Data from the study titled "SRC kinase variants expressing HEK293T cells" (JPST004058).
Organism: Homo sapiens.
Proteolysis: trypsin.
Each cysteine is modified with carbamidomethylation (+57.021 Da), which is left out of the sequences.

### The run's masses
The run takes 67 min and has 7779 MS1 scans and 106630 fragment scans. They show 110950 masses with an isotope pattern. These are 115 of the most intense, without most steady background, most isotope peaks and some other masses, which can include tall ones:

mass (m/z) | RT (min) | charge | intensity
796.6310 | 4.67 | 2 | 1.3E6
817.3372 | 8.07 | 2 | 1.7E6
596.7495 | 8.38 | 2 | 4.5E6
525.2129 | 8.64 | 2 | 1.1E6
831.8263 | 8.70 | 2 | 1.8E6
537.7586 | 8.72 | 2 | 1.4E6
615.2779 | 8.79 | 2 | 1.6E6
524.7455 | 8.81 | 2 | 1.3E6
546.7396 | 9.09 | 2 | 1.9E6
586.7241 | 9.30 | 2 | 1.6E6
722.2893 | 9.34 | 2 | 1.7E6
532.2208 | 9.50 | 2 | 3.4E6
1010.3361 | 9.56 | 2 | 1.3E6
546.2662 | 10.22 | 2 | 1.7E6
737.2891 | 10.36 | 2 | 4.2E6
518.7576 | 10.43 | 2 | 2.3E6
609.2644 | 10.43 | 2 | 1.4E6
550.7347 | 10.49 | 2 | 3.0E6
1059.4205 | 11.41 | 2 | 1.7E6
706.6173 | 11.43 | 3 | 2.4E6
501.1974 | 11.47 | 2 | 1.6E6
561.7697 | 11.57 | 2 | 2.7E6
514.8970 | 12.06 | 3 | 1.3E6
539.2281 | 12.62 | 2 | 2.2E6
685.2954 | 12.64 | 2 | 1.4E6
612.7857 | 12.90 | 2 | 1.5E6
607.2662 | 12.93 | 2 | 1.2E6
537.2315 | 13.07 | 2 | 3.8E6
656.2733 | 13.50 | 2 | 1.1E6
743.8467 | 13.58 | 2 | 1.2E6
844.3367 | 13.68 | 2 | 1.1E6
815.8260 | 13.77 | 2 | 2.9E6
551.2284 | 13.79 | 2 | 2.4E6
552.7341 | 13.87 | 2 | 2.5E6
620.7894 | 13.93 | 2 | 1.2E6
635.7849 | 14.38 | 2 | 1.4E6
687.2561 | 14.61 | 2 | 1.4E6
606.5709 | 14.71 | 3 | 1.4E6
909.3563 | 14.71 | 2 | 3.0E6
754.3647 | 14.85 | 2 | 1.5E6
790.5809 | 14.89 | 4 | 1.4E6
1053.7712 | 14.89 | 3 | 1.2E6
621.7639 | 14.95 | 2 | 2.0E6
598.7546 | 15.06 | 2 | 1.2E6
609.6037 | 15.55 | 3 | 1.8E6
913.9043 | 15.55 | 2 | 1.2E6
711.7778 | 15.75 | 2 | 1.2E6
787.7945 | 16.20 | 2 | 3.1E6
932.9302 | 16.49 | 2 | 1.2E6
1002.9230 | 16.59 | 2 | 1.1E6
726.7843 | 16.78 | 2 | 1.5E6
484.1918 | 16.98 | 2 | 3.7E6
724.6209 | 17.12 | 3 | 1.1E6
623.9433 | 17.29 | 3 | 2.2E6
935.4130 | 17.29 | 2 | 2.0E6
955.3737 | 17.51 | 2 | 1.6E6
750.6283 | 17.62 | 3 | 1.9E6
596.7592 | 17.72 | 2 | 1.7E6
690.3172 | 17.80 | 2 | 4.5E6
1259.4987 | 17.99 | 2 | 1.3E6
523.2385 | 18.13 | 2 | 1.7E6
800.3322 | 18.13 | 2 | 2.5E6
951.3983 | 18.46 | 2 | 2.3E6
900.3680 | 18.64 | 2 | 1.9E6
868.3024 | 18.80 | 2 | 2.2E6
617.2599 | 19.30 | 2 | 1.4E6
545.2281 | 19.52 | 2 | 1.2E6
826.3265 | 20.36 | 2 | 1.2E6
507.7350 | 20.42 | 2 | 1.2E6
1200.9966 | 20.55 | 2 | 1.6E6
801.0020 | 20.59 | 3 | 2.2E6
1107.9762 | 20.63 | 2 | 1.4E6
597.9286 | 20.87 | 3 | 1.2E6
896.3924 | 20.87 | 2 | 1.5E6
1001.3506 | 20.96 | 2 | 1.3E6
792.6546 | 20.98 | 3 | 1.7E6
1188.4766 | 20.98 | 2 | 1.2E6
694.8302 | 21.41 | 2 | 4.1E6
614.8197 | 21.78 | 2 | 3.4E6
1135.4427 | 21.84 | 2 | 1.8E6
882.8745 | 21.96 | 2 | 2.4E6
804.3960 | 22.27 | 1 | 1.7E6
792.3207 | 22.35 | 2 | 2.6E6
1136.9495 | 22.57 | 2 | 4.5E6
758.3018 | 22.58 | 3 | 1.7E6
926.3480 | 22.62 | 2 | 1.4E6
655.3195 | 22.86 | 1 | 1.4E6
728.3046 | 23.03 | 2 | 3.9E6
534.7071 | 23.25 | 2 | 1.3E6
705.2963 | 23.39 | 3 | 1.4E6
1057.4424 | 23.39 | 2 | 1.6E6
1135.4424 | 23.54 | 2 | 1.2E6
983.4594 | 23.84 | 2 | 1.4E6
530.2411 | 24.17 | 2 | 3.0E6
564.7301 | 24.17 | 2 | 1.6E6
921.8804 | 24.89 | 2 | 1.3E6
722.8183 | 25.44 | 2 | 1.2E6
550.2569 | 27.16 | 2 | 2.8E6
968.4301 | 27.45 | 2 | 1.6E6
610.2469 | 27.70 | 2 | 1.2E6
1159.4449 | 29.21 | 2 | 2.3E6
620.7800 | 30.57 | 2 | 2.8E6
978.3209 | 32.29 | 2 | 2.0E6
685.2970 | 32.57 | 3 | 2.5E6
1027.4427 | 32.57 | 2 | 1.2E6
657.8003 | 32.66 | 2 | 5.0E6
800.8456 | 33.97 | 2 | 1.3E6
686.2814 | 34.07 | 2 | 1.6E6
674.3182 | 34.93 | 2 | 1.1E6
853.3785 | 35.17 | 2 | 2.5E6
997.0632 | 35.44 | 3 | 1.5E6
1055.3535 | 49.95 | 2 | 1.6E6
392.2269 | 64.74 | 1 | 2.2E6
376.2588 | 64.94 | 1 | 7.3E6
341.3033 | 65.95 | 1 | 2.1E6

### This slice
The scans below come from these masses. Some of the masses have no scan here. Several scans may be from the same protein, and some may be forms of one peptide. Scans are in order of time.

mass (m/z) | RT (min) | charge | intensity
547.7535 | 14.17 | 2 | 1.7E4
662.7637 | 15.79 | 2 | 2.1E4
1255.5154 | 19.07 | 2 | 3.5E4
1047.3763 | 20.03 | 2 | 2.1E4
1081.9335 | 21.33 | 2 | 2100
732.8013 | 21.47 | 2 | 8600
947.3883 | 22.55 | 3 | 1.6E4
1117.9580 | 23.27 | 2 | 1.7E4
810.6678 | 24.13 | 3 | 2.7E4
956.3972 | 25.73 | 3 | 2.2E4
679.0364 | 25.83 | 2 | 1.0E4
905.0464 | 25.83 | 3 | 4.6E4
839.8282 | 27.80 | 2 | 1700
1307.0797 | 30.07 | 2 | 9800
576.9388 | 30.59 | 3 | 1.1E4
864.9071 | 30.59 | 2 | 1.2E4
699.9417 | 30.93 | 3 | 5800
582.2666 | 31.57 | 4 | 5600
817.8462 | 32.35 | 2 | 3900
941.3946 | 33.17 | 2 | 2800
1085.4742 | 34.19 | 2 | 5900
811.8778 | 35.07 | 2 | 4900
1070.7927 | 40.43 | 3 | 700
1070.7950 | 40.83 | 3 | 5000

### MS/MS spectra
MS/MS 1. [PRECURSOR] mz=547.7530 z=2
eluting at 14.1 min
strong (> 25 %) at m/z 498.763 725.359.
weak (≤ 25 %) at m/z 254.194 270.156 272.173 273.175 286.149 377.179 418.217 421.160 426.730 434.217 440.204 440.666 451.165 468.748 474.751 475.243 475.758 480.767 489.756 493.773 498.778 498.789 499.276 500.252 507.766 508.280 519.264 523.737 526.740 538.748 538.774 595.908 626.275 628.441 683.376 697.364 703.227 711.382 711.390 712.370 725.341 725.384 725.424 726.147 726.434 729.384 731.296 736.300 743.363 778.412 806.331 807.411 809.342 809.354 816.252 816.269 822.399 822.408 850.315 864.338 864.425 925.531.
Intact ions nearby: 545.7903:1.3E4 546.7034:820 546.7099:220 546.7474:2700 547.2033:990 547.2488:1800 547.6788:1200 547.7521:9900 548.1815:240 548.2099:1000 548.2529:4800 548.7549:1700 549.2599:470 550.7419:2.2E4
Call: [Acetyl]-SRPSSVS[Phospho]PR [0.65]; [Acetyl]-SRPSS[Phospho]VSPR [0.10]; [Acetyl]-SRPS[Phospho]SVSPR [0.10]; something else [0.15]
What each peak is for the leading candidate: 272.173 y2; 809.354 y7; 286.149 b2; 421.160 y3-H2O; 711.382 y7-H3PO4; 725.359 b7-H3PO4; 822.408 b8-H3PO4; 498.763 precursor-H3PO4 2+; 538.748 precursor-H2O 2+

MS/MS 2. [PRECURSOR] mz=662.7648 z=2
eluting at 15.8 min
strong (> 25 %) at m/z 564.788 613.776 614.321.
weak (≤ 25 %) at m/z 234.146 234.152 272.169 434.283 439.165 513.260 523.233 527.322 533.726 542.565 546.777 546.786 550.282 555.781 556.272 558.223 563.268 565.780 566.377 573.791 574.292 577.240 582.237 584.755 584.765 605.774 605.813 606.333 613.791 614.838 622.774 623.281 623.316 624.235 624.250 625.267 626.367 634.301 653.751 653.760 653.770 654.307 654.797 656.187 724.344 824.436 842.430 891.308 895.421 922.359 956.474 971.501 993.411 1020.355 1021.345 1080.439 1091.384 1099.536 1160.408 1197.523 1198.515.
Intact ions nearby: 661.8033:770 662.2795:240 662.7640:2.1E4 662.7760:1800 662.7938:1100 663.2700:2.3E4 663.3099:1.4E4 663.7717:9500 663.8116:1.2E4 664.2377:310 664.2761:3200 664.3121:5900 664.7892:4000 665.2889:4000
Call: S[Phospho]RLSS[Phospho]AEEASK [0.35]; S[Phospho]RLS[Phospho]SAEEASK [0.35]; SRLS[Phospho]S[Phospho]AEEASK [0.30]
What each peak is for the leading candidate: 234.146 y2; 563.268 y5; 634.301 y6; 891.308 b7; 1020.355 b8; 1091.384 b9; 922.359 b8-H3PO4; 993.411 b9-H3PO4; 1080.439 b10-H3PO4; 1160.408 b10-H2O; 613.776 precursor-H3PO4 2+; 653.760 precursor-H2O 2+

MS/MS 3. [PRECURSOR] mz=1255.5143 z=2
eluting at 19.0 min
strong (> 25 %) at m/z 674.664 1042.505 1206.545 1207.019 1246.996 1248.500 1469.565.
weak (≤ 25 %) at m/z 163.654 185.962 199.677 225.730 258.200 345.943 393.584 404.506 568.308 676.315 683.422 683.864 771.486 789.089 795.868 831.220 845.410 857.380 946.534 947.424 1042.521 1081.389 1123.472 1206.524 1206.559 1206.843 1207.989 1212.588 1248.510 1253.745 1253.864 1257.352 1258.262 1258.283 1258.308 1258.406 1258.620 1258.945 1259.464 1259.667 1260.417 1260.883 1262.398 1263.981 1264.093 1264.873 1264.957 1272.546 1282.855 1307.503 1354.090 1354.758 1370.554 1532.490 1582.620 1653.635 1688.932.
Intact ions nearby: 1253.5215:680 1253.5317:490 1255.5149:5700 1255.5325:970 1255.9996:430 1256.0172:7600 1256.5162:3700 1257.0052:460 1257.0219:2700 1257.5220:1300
Call: ARQEEGADAS[Phospho]EEDPTPAGEEDVK [0.60]; something else [0.40]
What each peak is: 676.315 y6; 1042.505 y10; 1582.620 y14; 1653.635 y15; 857.380 b8; 1370.554 b13-H3PO4; 1206.524 precursor-H3PO4 2+; 1246.996 precursor-NH3 2+

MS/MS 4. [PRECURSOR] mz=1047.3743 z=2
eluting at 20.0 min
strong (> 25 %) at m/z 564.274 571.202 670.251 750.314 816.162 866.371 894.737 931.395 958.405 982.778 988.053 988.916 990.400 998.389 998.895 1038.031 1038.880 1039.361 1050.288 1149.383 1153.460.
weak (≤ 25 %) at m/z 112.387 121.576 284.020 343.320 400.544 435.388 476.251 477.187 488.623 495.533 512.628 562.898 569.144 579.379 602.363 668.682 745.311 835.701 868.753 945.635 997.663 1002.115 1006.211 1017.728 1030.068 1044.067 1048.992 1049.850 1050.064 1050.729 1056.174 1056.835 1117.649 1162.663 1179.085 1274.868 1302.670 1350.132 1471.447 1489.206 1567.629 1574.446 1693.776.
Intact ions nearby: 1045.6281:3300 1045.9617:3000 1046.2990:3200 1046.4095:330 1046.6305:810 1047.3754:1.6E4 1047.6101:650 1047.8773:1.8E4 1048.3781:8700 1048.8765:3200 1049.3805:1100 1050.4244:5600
Call: KS[Phospho]SADTEFS[Phospho]DECTTAER [0.20]; KSSADT[Phospho]EFS[Phospho]DECTTAER [0.20]; KSS[Phospho]ADTEFS[Phospho]DECTTAER [0.10]; something else [0.50]
What each peak is for the leading candidate: 476.251 y4; 866.371 y7; 670.251 b6; 998.389 precursor-H3PO4 2+; 1038.880 precursor-NH3 2+; 998.895 precursor-H3PO4 2+ isotope

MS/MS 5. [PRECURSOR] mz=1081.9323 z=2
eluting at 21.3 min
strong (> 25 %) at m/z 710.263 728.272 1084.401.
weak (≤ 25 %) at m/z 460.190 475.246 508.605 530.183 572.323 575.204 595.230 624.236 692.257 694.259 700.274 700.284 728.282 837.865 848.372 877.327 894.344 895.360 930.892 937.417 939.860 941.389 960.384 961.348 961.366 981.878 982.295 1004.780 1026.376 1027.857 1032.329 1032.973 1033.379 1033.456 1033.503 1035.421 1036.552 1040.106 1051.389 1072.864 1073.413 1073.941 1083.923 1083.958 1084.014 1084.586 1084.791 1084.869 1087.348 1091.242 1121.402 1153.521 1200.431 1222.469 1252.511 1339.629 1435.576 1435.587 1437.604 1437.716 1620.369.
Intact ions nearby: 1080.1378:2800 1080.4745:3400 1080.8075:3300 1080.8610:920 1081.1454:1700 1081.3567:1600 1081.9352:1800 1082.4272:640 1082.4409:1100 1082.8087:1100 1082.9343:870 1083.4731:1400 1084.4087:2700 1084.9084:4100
Call: STDSSSYPSPCASPS[Phospho]PPSSGK [0.25]; STDSSSYPSPCAS[Phospho]PSPPSSGK [0.25]; something else [0.50]
What each peak is for the leading candidate: 475.246 y5; 1435.587 y14; 728.272 b7; 1153.521 y12-H3PO4; 837.865 y17-H3PO4 2+; 710.263 b7-H2O; 894.344 b9-H2O; 1222.469 b12-H2O; 700.274 a7; 1073.413 precursor-NH3 2+

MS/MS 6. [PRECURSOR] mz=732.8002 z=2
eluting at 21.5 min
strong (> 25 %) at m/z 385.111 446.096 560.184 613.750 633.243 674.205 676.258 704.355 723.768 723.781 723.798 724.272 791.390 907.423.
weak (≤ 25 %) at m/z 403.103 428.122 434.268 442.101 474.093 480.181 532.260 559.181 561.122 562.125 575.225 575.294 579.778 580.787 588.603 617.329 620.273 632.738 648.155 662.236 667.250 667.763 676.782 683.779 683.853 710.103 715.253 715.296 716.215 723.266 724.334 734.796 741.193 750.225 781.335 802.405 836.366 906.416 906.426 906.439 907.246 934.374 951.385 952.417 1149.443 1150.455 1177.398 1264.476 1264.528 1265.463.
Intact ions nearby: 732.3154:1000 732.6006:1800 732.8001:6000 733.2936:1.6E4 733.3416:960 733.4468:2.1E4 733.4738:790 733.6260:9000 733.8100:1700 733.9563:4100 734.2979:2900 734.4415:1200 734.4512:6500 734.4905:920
Call: LSDY[Phospho]DSSEEAIR [0.99]
What each peak is: 617.329 y5; 704.355 y6; 791.390 y7; 906.416 y8; 1149.443 y9; 575.225 y9 2+; 1264.476 y10; 632.738 y10 2+; 676.258 y11 2+; 559.181 b4; 674.205 b5; 1177.398 b10; 667.250 y11-H2O 2+; 723.798 precursor-H2O 2+; 724.272 precursor-NH3 2+; 446.096 internal SDY[Phospho]; 474.093 internal DY[Phospho]D; 561.122 internal SDY[Phospho]D; 1150.455 y9 isotope

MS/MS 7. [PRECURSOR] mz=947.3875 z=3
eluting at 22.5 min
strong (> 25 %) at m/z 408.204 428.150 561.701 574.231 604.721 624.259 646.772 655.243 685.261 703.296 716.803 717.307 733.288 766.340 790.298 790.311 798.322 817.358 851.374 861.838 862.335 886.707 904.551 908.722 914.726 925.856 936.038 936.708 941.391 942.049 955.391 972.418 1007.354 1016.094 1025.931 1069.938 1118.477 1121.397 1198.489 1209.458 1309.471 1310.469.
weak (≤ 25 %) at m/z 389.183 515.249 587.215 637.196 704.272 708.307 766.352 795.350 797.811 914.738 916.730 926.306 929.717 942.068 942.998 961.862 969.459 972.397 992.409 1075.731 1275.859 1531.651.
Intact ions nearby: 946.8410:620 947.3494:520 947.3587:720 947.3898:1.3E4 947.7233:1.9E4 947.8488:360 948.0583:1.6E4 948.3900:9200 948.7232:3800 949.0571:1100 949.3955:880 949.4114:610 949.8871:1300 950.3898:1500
Call: ENMAQESSIQEQGVTSNTS[Phospho]DSESSSK [0.50]; ENMAQESSIQEQGVTSNTSDS[Phospho]ESSSK [0.20]; ENMAQESSIQEQGVTSNT[Phospho]SDSESSSK [0.10]; something else [0.20]
What each peak is for the leading candidate: 408.204 y4; 1007.354 y9; 1121.397 y10; 604.721 y11 2+; 1309.471 y12; 655.243 y12 2+; 733.288 y14 2+; 861.838 y16 2+; 925.856 y17 2+; 1025.931 y19 2+; 574.231 b5; 790.298 b7; 1118.477 b10; 1531.651 b14; 685.261 b6-H2O; 972.418 b9-H2O; 914.726 precursor-H3PO4 3+; 941.391 precursor-H2O 3+; 1310.469 y12 isotope

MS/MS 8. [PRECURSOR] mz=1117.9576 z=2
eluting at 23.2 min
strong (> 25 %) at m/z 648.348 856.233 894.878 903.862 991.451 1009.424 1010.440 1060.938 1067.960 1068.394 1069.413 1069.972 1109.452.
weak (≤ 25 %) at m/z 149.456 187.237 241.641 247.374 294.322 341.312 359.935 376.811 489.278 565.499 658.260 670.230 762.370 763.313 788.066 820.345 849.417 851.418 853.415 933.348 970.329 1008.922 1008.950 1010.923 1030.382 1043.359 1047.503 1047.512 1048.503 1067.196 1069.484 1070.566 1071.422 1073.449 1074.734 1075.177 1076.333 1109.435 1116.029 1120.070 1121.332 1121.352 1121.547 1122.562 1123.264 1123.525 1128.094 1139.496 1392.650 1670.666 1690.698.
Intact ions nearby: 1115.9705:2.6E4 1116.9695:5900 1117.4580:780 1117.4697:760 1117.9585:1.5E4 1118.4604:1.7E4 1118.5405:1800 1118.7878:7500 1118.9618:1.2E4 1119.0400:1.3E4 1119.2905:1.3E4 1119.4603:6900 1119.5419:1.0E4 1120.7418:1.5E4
Call: MSPMGTASGSNS[Phospho]PTSDSASVQR [0.45]; MSPMGTAS[Phospho]GSNSPTSDSASVQR [0.20]; MSPMGT[Phospho]ASGSNSPTSDSASVQR [0.15]; MSPMGTASGS[Phospho]NSPTSDSASVQR [0.05]
What each peak is for the leading candidate: 489.278 y4; 762.370 y7; 849.417 y8; 1047.503 y10; 894.878 y18 2+; 1008.922 y20 2+; 763.313 b8; 820.345 b9; 658.260 b7-H2O; 1109.435 precursor-NH3 2+; 1048.503 y10 isotope

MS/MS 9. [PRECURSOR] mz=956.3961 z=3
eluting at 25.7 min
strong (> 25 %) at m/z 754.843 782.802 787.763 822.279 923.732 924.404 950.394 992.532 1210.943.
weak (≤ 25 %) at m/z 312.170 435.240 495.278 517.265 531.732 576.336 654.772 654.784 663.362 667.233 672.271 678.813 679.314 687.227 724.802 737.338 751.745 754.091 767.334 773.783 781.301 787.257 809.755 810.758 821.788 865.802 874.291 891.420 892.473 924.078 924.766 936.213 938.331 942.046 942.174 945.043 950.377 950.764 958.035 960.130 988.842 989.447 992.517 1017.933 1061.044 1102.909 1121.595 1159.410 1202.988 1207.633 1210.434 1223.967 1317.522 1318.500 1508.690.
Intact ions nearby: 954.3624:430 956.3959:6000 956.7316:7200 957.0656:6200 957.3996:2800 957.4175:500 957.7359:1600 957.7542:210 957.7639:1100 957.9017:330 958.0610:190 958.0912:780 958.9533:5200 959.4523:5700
Call: GLRDS[Phospho]HS[Phospho]SEEDEASSQTDLSQTISK [0.30]; GLRDS[Phospho]HSS[Phospho]EEDEASSQTDLSQTISK [0.30]; GLRDSHS[Phospho]S[Phospho]EEDEASSQTDLSQTISK [0.30]
What each peak is for the leading candidate: 576.336 y5; 663.362 y6; 992.532 y9; 1207.633 y11; 687.227 b11 2+; 751.745 b12 2+; 787.257 b13 2+; 874.291 b15 2+; 938.331 b16 2+; 988.842 b17 2+; 1102.909 b19 2+; 1210.434 b21 2+; 1317.522 b23 2+; 821.788 b14-H2O 2+; 822.279 b14-NH3 2+; 923.732 precursor-H3PO4 3+; 950.394 precursor-H2O 3+; 1210.943 b21 2+ isotope

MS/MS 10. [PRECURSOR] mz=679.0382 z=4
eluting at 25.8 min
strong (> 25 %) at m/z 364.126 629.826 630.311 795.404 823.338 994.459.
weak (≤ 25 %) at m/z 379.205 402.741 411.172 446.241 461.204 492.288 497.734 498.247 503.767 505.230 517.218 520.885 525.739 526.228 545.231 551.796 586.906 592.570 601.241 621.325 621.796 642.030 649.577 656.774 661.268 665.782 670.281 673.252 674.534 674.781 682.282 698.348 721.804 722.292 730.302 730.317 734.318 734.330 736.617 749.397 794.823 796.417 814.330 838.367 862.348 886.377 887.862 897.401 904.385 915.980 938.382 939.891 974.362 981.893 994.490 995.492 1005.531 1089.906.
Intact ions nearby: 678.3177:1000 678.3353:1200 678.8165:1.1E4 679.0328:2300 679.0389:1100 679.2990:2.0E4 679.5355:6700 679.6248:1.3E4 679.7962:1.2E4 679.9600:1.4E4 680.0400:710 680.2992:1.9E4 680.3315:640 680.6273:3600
Call: QVQHEESTEGEADHSGY[Phospho]AGELGFR [0.90]
What each peak is: 379.205 y3; 492.288 y4; 621.325 y5; 749.397 y7; 730.302 y13 2+; 794.823 y14 2+; 823.338 y15 2+; 887.862 y16 2+; 938.382 y17 2+; 981.893 y18 2+; 862.348 y23 3+; 838.367 b7; 721.804 y13-NH3 2+; 814.330 y15-H2O 2+; 734.318 b6-NH3; 411.172 b7-NH3 2+; 461.204 b8-H2O 2+; 526.228 b9-NH3 2+; 974.362 b17-NH3 2+; 674.534 precursor-H2O 4+; 674.781 precursor-NH3 4+

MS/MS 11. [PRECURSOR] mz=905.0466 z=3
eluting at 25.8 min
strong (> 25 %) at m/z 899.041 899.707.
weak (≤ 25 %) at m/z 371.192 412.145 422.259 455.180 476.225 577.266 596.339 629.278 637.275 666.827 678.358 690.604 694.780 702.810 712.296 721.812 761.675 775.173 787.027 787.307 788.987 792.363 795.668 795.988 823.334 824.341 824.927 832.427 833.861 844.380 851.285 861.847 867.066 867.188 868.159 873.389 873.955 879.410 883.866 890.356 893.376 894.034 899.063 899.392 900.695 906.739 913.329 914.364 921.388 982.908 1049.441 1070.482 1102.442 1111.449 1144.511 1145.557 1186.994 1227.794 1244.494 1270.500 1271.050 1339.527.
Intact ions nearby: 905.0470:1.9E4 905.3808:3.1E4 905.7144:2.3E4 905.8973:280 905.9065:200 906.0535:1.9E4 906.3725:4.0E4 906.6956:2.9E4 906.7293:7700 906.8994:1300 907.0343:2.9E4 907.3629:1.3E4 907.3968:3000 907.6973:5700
Call: QVQHEESTEGEADHSGY[Phospho]AGELGFR [0.60]; something else [0.40]
What each peak is: 678.358 y6; 1049.441 y9; 637.275 y11 2+; 694.780 y12 2+; 823.334 y15 2+; 1102.442 y20-NH3 2+; 476.225 b4-NH3; 921.388 b8-H2O; 712.296 b13-NH3 2+; 824.341 b15-NH3 2+; 899.041 precursor-H2O 3+; 371.192 internal AGEL

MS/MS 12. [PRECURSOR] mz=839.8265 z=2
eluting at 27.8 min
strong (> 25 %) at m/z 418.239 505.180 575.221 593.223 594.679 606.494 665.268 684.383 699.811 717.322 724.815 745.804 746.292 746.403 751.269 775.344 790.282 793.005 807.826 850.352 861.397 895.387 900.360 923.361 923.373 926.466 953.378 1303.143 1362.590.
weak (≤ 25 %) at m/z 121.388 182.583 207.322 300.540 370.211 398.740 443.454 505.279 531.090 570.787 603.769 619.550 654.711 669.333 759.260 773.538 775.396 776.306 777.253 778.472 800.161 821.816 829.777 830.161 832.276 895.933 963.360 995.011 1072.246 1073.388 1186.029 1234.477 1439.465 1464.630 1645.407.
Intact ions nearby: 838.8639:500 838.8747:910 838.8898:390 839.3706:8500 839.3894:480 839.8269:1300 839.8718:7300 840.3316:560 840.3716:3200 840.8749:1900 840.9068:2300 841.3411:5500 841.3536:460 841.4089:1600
Call: STQEM[Oxidation]YFY[Phospho]DGVSR [0.90]
What each peak is: 418.239 y4; 776.306 y6; 923.361 y7; 593.223 b5; 759.260 y6-NH3; 575.221 b5-H2O; 807.826 precursor-CH4SO 2+

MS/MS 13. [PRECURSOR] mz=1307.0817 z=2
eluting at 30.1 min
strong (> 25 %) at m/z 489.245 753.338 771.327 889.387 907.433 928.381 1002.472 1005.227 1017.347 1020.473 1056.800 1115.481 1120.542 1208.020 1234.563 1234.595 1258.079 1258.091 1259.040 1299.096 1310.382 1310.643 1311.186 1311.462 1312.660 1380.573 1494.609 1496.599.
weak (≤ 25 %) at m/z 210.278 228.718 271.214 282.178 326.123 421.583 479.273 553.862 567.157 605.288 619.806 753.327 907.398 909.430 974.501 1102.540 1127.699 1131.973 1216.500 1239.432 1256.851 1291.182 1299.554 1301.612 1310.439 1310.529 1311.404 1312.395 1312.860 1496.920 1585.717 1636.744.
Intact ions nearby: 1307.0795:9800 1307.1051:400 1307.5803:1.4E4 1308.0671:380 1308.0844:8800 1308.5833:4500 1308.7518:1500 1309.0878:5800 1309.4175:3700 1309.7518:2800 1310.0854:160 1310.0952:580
Call: VTGTEGSSSTLVDYTSTSSTGGS[Phospho]PVR [0.70]; VTGTEGSSSTLVDYTSTSST[Phospho]GGSPVR [0.10]; VTGTEGSSSTLVDYTSTSS[Phospho]TGGSPVR [0.05]; something else [0.15]
What each peak is for the leading candidate: 753.327 y7; 1115.481 y11; 1216.500 y12; 1494.609 y14; 907.398 b10; 1020.473 b11; 1234.595 b13; 1585.717 b16; 889.387 b10-H2O; 1002.472 b11-H2O; 1258.091 precursor-H3PO4 2+

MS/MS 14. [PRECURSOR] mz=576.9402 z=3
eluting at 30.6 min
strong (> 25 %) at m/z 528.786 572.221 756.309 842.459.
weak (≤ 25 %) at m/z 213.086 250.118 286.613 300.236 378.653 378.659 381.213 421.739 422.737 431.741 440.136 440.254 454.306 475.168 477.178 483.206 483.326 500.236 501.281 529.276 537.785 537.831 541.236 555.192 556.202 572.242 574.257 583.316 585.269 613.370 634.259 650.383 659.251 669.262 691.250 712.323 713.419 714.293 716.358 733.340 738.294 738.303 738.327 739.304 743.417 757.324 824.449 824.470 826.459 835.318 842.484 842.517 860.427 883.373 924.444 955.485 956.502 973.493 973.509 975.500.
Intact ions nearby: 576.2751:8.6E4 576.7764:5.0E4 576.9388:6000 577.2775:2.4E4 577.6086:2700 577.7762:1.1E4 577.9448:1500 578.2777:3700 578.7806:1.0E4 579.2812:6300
Call: KLQLEETMPSPY[Phospho]GR [0.90]
What each peak is: 475.168 y3; 572.221 y4; 286.613 y4 2+; 659.251 y5; 756.309 y6; 378.659 y6 2+; 483.326 b4; 842.459 b7; 421.739 b7 2+; 973.509 b8; 555.192 y4-NH3; 738.294 y6-H2O; 824.449 b7-H2O; 955.485 b8-H2O; 500.236 internal QLEE

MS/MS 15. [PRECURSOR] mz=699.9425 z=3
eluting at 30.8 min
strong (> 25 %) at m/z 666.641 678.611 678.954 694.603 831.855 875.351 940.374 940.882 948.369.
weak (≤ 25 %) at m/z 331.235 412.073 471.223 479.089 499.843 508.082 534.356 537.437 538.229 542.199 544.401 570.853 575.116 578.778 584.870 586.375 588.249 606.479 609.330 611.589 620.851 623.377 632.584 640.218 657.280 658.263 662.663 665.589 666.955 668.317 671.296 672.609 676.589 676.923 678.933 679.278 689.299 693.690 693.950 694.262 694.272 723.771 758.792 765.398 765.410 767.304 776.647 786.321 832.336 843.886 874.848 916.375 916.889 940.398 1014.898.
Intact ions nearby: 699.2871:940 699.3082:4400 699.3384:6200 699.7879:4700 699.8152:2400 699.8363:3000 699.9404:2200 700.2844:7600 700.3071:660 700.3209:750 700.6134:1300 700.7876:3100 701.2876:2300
Call: AMM[Oxidation]SQSGHEY[Phospho]DPINYMK [0.70]; AM[Oxidation]MSQSGHEY[Phospho]DPINYMK [0.15]; something else [0.15]
What each peak is for the leading candidate: 765.398 y6; 767.304 y12 2+; 874.848 y14 2+; 948.369 y15 2+; 632.584 y15 3+; 538.229 y4-NH3; 758.792 y12-NH3 2+; 916.375 y15-CH4SO 2+; 588.249 b6-CH4SO; 678.611 precursor-CH4SO 3+; 693.950 precursor-H2O 3+; 694.262 precursor-NH3 3+; 694.603 precursor-NH3 3+ isotope

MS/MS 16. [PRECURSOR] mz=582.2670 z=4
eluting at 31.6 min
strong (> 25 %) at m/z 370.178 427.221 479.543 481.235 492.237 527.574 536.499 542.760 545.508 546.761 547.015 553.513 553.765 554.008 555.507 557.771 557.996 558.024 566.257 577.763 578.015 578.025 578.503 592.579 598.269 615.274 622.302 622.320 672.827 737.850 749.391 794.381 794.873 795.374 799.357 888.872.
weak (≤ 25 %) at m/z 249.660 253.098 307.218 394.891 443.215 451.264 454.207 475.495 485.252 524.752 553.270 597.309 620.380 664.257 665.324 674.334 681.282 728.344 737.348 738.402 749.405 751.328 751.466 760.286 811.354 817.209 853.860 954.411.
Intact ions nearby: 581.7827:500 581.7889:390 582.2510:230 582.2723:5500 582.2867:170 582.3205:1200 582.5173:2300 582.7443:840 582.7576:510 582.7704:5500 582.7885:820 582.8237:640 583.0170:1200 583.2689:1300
Call: RKTS[Phospho]DANETEDHLESLICK [0.75]; RKT[Phospho]SDANETEDHLESLICK [0.25]
What each peak is for the leading candidate: 749.391 y6; 557.771 y9 2+; 622.302 y10 2+; 672.827 y11 2+; 737.348 y12 2+; 794.381 y13 2+; 681.282 y17 3+; 664.257 b11 2+; 853.860 b14 2+; 728.344 y12-H2O 2+; 615.274 b11-H3PO4 2+; 888.872 b15-NH3 2+; 577.763 precursor-H2O 4+; 578.015 precursor-NH3 4+

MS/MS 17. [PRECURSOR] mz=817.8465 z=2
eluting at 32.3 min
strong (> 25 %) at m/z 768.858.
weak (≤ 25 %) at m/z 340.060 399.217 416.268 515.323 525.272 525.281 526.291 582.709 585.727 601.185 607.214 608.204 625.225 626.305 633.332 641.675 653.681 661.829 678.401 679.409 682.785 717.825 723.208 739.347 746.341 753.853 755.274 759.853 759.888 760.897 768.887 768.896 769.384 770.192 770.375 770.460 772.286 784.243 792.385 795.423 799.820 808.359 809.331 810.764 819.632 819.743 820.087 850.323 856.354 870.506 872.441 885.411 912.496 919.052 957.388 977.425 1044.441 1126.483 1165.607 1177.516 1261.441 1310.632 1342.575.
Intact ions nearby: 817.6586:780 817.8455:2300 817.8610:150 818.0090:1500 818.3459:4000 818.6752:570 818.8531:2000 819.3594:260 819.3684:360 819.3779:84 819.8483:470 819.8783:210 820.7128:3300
Call: S[Phospho]SESDHFSYVQLR [0.75]; SS[Phospho]ESDHFSYVQLR [0.15]
What each peak is for the leading candidate: 416.268 y3; 515.323 y4; 678.401 y5; 912.496 y7; 525.281 y8 2+; 626.305 y10 2+; 723.208 b6; 625.225 b6-H3PO4; 772.286 b7-H3PO4; 768.858 precursor-H3PO4 2+; 809.331 precursor-NH3 2+

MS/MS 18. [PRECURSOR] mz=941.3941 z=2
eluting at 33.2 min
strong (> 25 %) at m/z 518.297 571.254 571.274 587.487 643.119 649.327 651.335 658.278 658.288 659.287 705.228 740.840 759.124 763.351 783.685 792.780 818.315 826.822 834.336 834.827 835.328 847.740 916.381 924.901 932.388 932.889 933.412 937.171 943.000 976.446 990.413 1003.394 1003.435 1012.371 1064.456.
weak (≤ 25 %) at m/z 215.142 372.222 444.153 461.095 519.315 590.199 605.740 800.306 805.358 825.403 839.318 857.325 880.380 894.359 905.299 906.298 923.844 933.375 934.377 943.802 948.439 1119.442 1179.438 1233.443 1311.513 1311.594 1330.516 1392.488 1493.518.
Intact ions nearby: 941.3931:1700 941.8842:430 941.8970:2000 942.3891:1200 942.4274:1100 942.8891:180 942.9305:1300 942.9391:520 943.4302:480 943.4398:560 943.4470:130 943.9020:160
Call: TILY[Phospho]SCGQDDMEITR [0.99]
What each peak is: 518.297 y4; 649.327 y5; 1064.456 y9; 1311.513 y11; 834.336 y13 2+; 215.142 b2; 571.254 b4; 658.288 b5; 818.315 b6; 1003.394 b8; 1233.443 b10; 1493.518 b12; 372.222 y3-NH3; 990.413 y8-NH3; 800.306 b6-H2O; 857.325 b7-H2O; 932.388 precursor-H2O 2+; 932.889 precursor-NH3 2+; 444.153 internal LY[Phospho]S

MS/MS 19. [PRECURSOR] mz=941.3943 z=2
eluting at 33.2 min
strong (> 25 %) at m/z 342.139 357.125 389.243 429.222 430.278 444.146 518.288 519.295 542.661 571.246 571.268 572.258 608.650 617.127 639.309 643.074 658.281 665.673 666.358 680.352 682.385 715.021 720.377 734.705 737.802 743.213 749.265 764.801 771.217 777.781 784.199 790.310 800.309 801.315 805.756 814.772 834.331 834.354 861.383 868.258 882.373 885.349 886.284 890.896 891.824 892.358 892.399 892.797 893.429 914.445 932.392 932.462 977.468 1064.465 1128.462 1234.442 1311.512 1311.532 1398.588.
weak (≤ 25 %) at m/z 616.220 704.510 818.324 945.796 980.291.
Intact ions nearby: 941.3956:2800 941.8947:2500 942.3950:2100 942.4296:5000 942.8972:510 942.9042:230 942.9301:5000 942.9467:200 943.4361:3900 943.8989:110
Same precursor as scan 18 and at about the same time. Recurring here: scan 18's b4, b5, b6, y4, y9, y11 and y13 2+.
Call: TILY[Phospho]SCGQDDMEITR [0.99]
What each peak is: 389.243 y3; 518.288 y4; 1064.465 y9; 1311.532 y11; 777.781 y12 2+; 834.331 y13 2+; 571.246 b4; 658.281 b5; 818.324 b6; 861.383 y7-H2O; 800.309 b6-H2O; 892.399 precursor-H3PO4 2+; 932.392 precursor-H2O 2+

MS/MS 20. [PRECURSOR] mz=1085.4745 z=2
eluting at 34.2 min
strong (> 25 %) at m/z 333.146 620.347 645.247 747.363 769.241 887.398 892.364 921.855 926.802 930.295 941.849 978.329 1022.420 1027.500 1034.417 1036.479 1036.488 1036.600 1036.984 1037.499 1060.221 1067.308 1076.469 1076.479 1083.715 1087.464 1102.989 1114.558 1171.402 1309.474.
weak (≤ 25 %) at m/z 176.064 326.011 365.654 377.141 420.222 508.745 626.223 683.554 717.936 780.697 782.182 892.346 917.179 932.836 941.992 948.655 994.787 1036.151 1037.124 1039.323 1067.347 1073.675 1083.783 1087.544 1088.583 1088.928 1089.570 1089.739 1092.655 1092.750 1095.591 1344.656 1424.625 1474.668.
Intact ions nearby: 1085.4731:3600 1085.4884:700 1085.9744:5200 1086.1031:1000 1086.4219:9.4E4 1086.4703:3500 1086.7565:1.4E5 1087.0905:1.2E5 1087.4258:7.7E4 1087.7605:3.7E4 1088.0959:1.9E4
Call: KTS[Phospho]DANETEDHLESLICK [0.50]; KT[Phospho]SDANETEDHLESLICK [0.40]
What each peak is for the leading candidate: 420.222 y3; 620.347 y5; 1114.558 y9; 1344.656 y11; 887.398 y15 2+; 1171.402 b10; 1036.488 precursor-H3PO4 2+; 1076.469 precursor-H2O 2+; 1036.984 precursor-H3PO4 2+ isotope

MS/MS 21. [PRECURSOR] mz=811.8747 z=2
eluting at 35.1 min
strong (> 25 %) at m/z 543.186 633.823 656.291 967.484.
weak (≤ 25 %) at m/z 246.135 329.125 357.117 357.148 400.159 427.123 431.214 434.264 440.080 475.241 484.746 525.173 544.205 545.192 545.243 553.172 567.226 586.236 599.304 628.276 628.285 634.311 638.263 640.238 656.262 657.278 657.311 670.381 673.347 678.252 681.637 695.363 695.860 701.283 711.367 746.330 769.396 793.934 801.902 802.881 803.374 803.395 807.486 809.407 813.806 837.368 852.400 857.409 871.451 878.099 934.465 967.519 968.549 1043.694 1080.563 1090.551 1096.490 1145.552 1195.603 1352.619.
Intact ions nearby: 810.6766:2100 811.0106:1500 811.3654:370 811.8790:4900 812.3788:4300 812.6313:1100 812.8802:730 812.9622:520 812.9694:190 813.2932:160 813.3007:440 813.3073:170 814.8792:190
Call: Y[Phospho]LADLPTLEDHQK [0.99]
What each peak is: 656.291 y5; 769.396 y6; 967.484 y8; 1080.563 y9; 1195.603 y10; 633.823 y11 2+; 357.117 b2; 543.186 b4; 656.262 b5; 1096.490 b9; 475.241 y8-H2O 2+; 525.173 b4-H2O; 638.263 b5-H2O; 329.125 a2; 400.159 a3; 628.276 a5; 802.881 precursor-H2O 2+; 803.374 precursor-NH3 2+

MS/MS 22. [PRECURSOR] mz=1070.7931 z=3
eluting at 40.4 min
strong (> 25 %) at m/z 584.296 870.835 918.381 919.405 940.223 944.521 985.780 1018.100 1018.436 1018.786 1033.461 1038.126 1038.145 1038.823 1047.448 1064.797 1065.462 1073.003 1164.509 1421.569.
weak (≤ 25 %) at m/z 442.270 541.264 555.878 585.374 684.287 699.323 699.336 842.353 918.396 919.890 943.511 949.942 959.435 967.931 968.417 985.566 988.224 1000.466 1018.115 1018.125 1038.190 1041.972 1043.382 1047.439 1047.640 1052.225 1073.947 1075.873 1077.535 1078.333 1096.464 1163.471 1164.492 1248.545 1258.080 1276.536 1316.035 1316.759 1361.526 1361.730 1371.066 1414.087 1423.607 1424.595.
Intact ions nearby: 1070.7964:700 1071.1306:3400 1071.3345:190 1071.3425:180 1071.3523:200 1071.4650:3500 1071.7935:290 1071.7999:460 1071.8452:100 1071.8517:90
Call: ASPITNDGEDEFVPSDGLDKDEY[Phospho]TFSPGK [0.70]; ASPITNDGEDEFVPSDGLDKDEYTFS[Phospho]PGK [0.15]; something else [0.15]
What each peak is for the leading candidate: 918.396 y16 2+; 967.931 y17 2+; 1163.471 y20 2+; 1371.066 y24 2+; 1421.569 y25 2+; 584.296 b6; 699.336 b7; 1276.536 b12; 1248.545 a12; 1038.126 precursor-H3PO4 3+; 1064.797 precursor-H2O 3+

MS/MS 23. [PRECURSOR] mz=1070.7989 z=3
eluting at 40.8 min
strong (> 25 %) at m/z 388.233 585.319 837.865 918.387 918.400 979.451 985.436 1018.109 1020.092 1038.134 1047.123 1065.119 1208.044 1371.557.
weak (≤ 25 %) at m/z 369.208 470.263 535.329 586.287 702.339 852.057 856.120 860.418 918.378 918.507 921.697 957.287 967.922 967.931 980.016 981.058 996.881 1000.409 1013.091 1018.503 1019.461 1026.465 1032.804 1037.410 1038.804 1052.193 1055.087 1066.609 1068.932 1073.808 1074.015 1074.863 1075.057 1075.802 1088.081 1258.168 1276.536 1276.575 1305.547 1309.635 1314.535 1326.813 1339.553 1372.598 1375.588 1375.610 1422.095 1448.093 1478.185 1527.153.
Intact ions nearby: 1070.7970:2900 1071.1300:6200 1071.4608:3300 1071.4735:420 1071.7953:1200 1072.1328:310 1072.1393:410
Call: ASPITNDGEDEFVPSDGLDKDEYTFS[Phospho]PGK [0.25]; ASPITNDGEDEFVPSDGLDKDEY[Phospho]TFSPGK [0.20]; ASPITNDGEDEFVPS[Phospho]DGLDKDEYTFSPGK [0.10]; ASPITNDGEDEFVPSDGLDKDEYT[Phospho]FSPGK [0.05]; something else [0.40]
What each peak is for the leading candidate: 918.387 y16 2+; 967.922 y17 2+; 369.208 b4; 470.263 b5; 1000.409 b10; 1276.536 b12; 1375.610 b13; 1305.547 y23-NH3 2+; 1372.598 y25-H3PO4 2+; 1038.134 precursor-H3PO4 3+; 1065.119 precursor-NH3 3+

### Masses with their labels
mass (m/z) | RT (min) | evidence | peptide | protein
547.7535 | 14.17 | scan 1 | [Acetyl]-SRPSSVS[Phospho]PR (site uncertain) | YTHDC2
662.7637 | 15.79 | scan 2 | S[Phospho]RLSS[Phospho]AEEASK (site uncertain) | FRA10AC1
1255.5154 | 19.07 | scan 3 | ARQEEGADAS[Phospho]EEDPTPAGEEDVK (uncertain) | ERICH1, if the peptide is right
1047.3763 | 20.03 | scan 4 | KS[Phospho]SADTEFS[Phospho]DECTTAER (only a guess) | YTHDC2, if the peptide is right
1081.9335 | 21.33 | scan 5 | STDSSSYPSPCASPS[Phospho]PPSSGK (only a guess) | YTHDC2, if the peptide is right
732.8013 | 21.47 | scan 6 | LSDY[Phospho]DSSEEAIR | SKIC3
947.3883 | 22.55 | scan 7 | ENMAQESSIQEQGVTSNTS[Phospho]DSESSSK (site uncertain) | DLG3 (or a close relative)
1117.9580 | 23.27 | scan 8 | MSPMGTASGSNS[Phospho]PTSDSASVQR (site uncertain) | ZFAND5
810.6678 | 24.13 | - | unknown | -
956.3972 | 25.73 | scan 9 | GLRDS[Phospho]HS[Phospho]SEEDEASSQTDLSQTISK (site uncertain) | TOR1AIP1
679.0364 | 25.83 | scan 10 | QVQHEESTEGEADHSGY[Phospho]AGELGFR | UFD1
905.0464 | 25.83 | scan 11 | QVQHEESTEGEADHSGY[Phospho]AGELGFR (uncertain) | UFD1, if the peptide is right
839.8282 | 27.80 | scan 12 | STQEM[Oxidation]YFY[Phospho]DGVSR | ERICH1
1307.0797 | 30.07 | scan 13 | VTGTEGSSSTLVDYTSTSSTGGS[Phospho]PVR (site uncertain) | RBBP6
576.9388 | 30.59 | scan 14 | KLQLEETMPSPY[Phospho]GR | TOP2B
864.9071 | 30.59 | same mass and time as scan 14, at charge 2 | KLQLEETMPSPY[Phospho]GR | TOP2B
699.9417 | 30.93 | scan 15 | AMM[Oxidation]SQSGHEY[Phospho]DPINYMK (site uncertain) | RBBP6
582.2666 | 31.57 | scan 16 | RKTS[Phospho]DANETEDHLESLICK (site uncertain) | NCBP1
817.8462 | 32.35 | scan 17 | S[Phospho]SESDHFSYVQLR (site uncertain) | CLMN
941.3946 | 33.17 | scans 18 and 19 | TILY[Phospho]SCGQDDMEITR | KNL1
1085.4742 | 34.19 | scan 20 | KTS[Phospho]DANETEDHLESLICK (site uncertain) | NCBP1
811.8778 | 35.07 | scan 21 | Y[Phospho]LADLPTLEDHQK | CEP85
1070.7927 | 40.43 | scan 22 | ASPITNDGEDEFVPSDGLDKDEY[Phospho]TFSPGK (site uncertain) | TOP2B
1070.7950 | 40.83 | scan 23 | ASPITNDGEDEFVPSDGLDKDEYTFS[Phospho]PGK (only a guess) | TOP2B, if the peptide is right

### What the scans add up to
- Scans 13 and 15: 2 peptides of E3 ubiquitin-protein ligase RBBP6 (RBBP6, Q7Z6E9). These scans cover residues 133-149 and 1255-1280 of its 1792 residues.
- Scans 14 and 22: 2 peptides of DNA topoisomerase 2-beta (TOP2B, Q02880). These scans cover residues 1227-1240 and 1399-1427 of its 1626 residues. Scan 23 may belong here too.
- Scans 16 and 20: 2 peptides of Nuclear cap-binding protein subunit 1 (NCBP1, Q09161). These scans cover residues 19-37 of its 790 residues.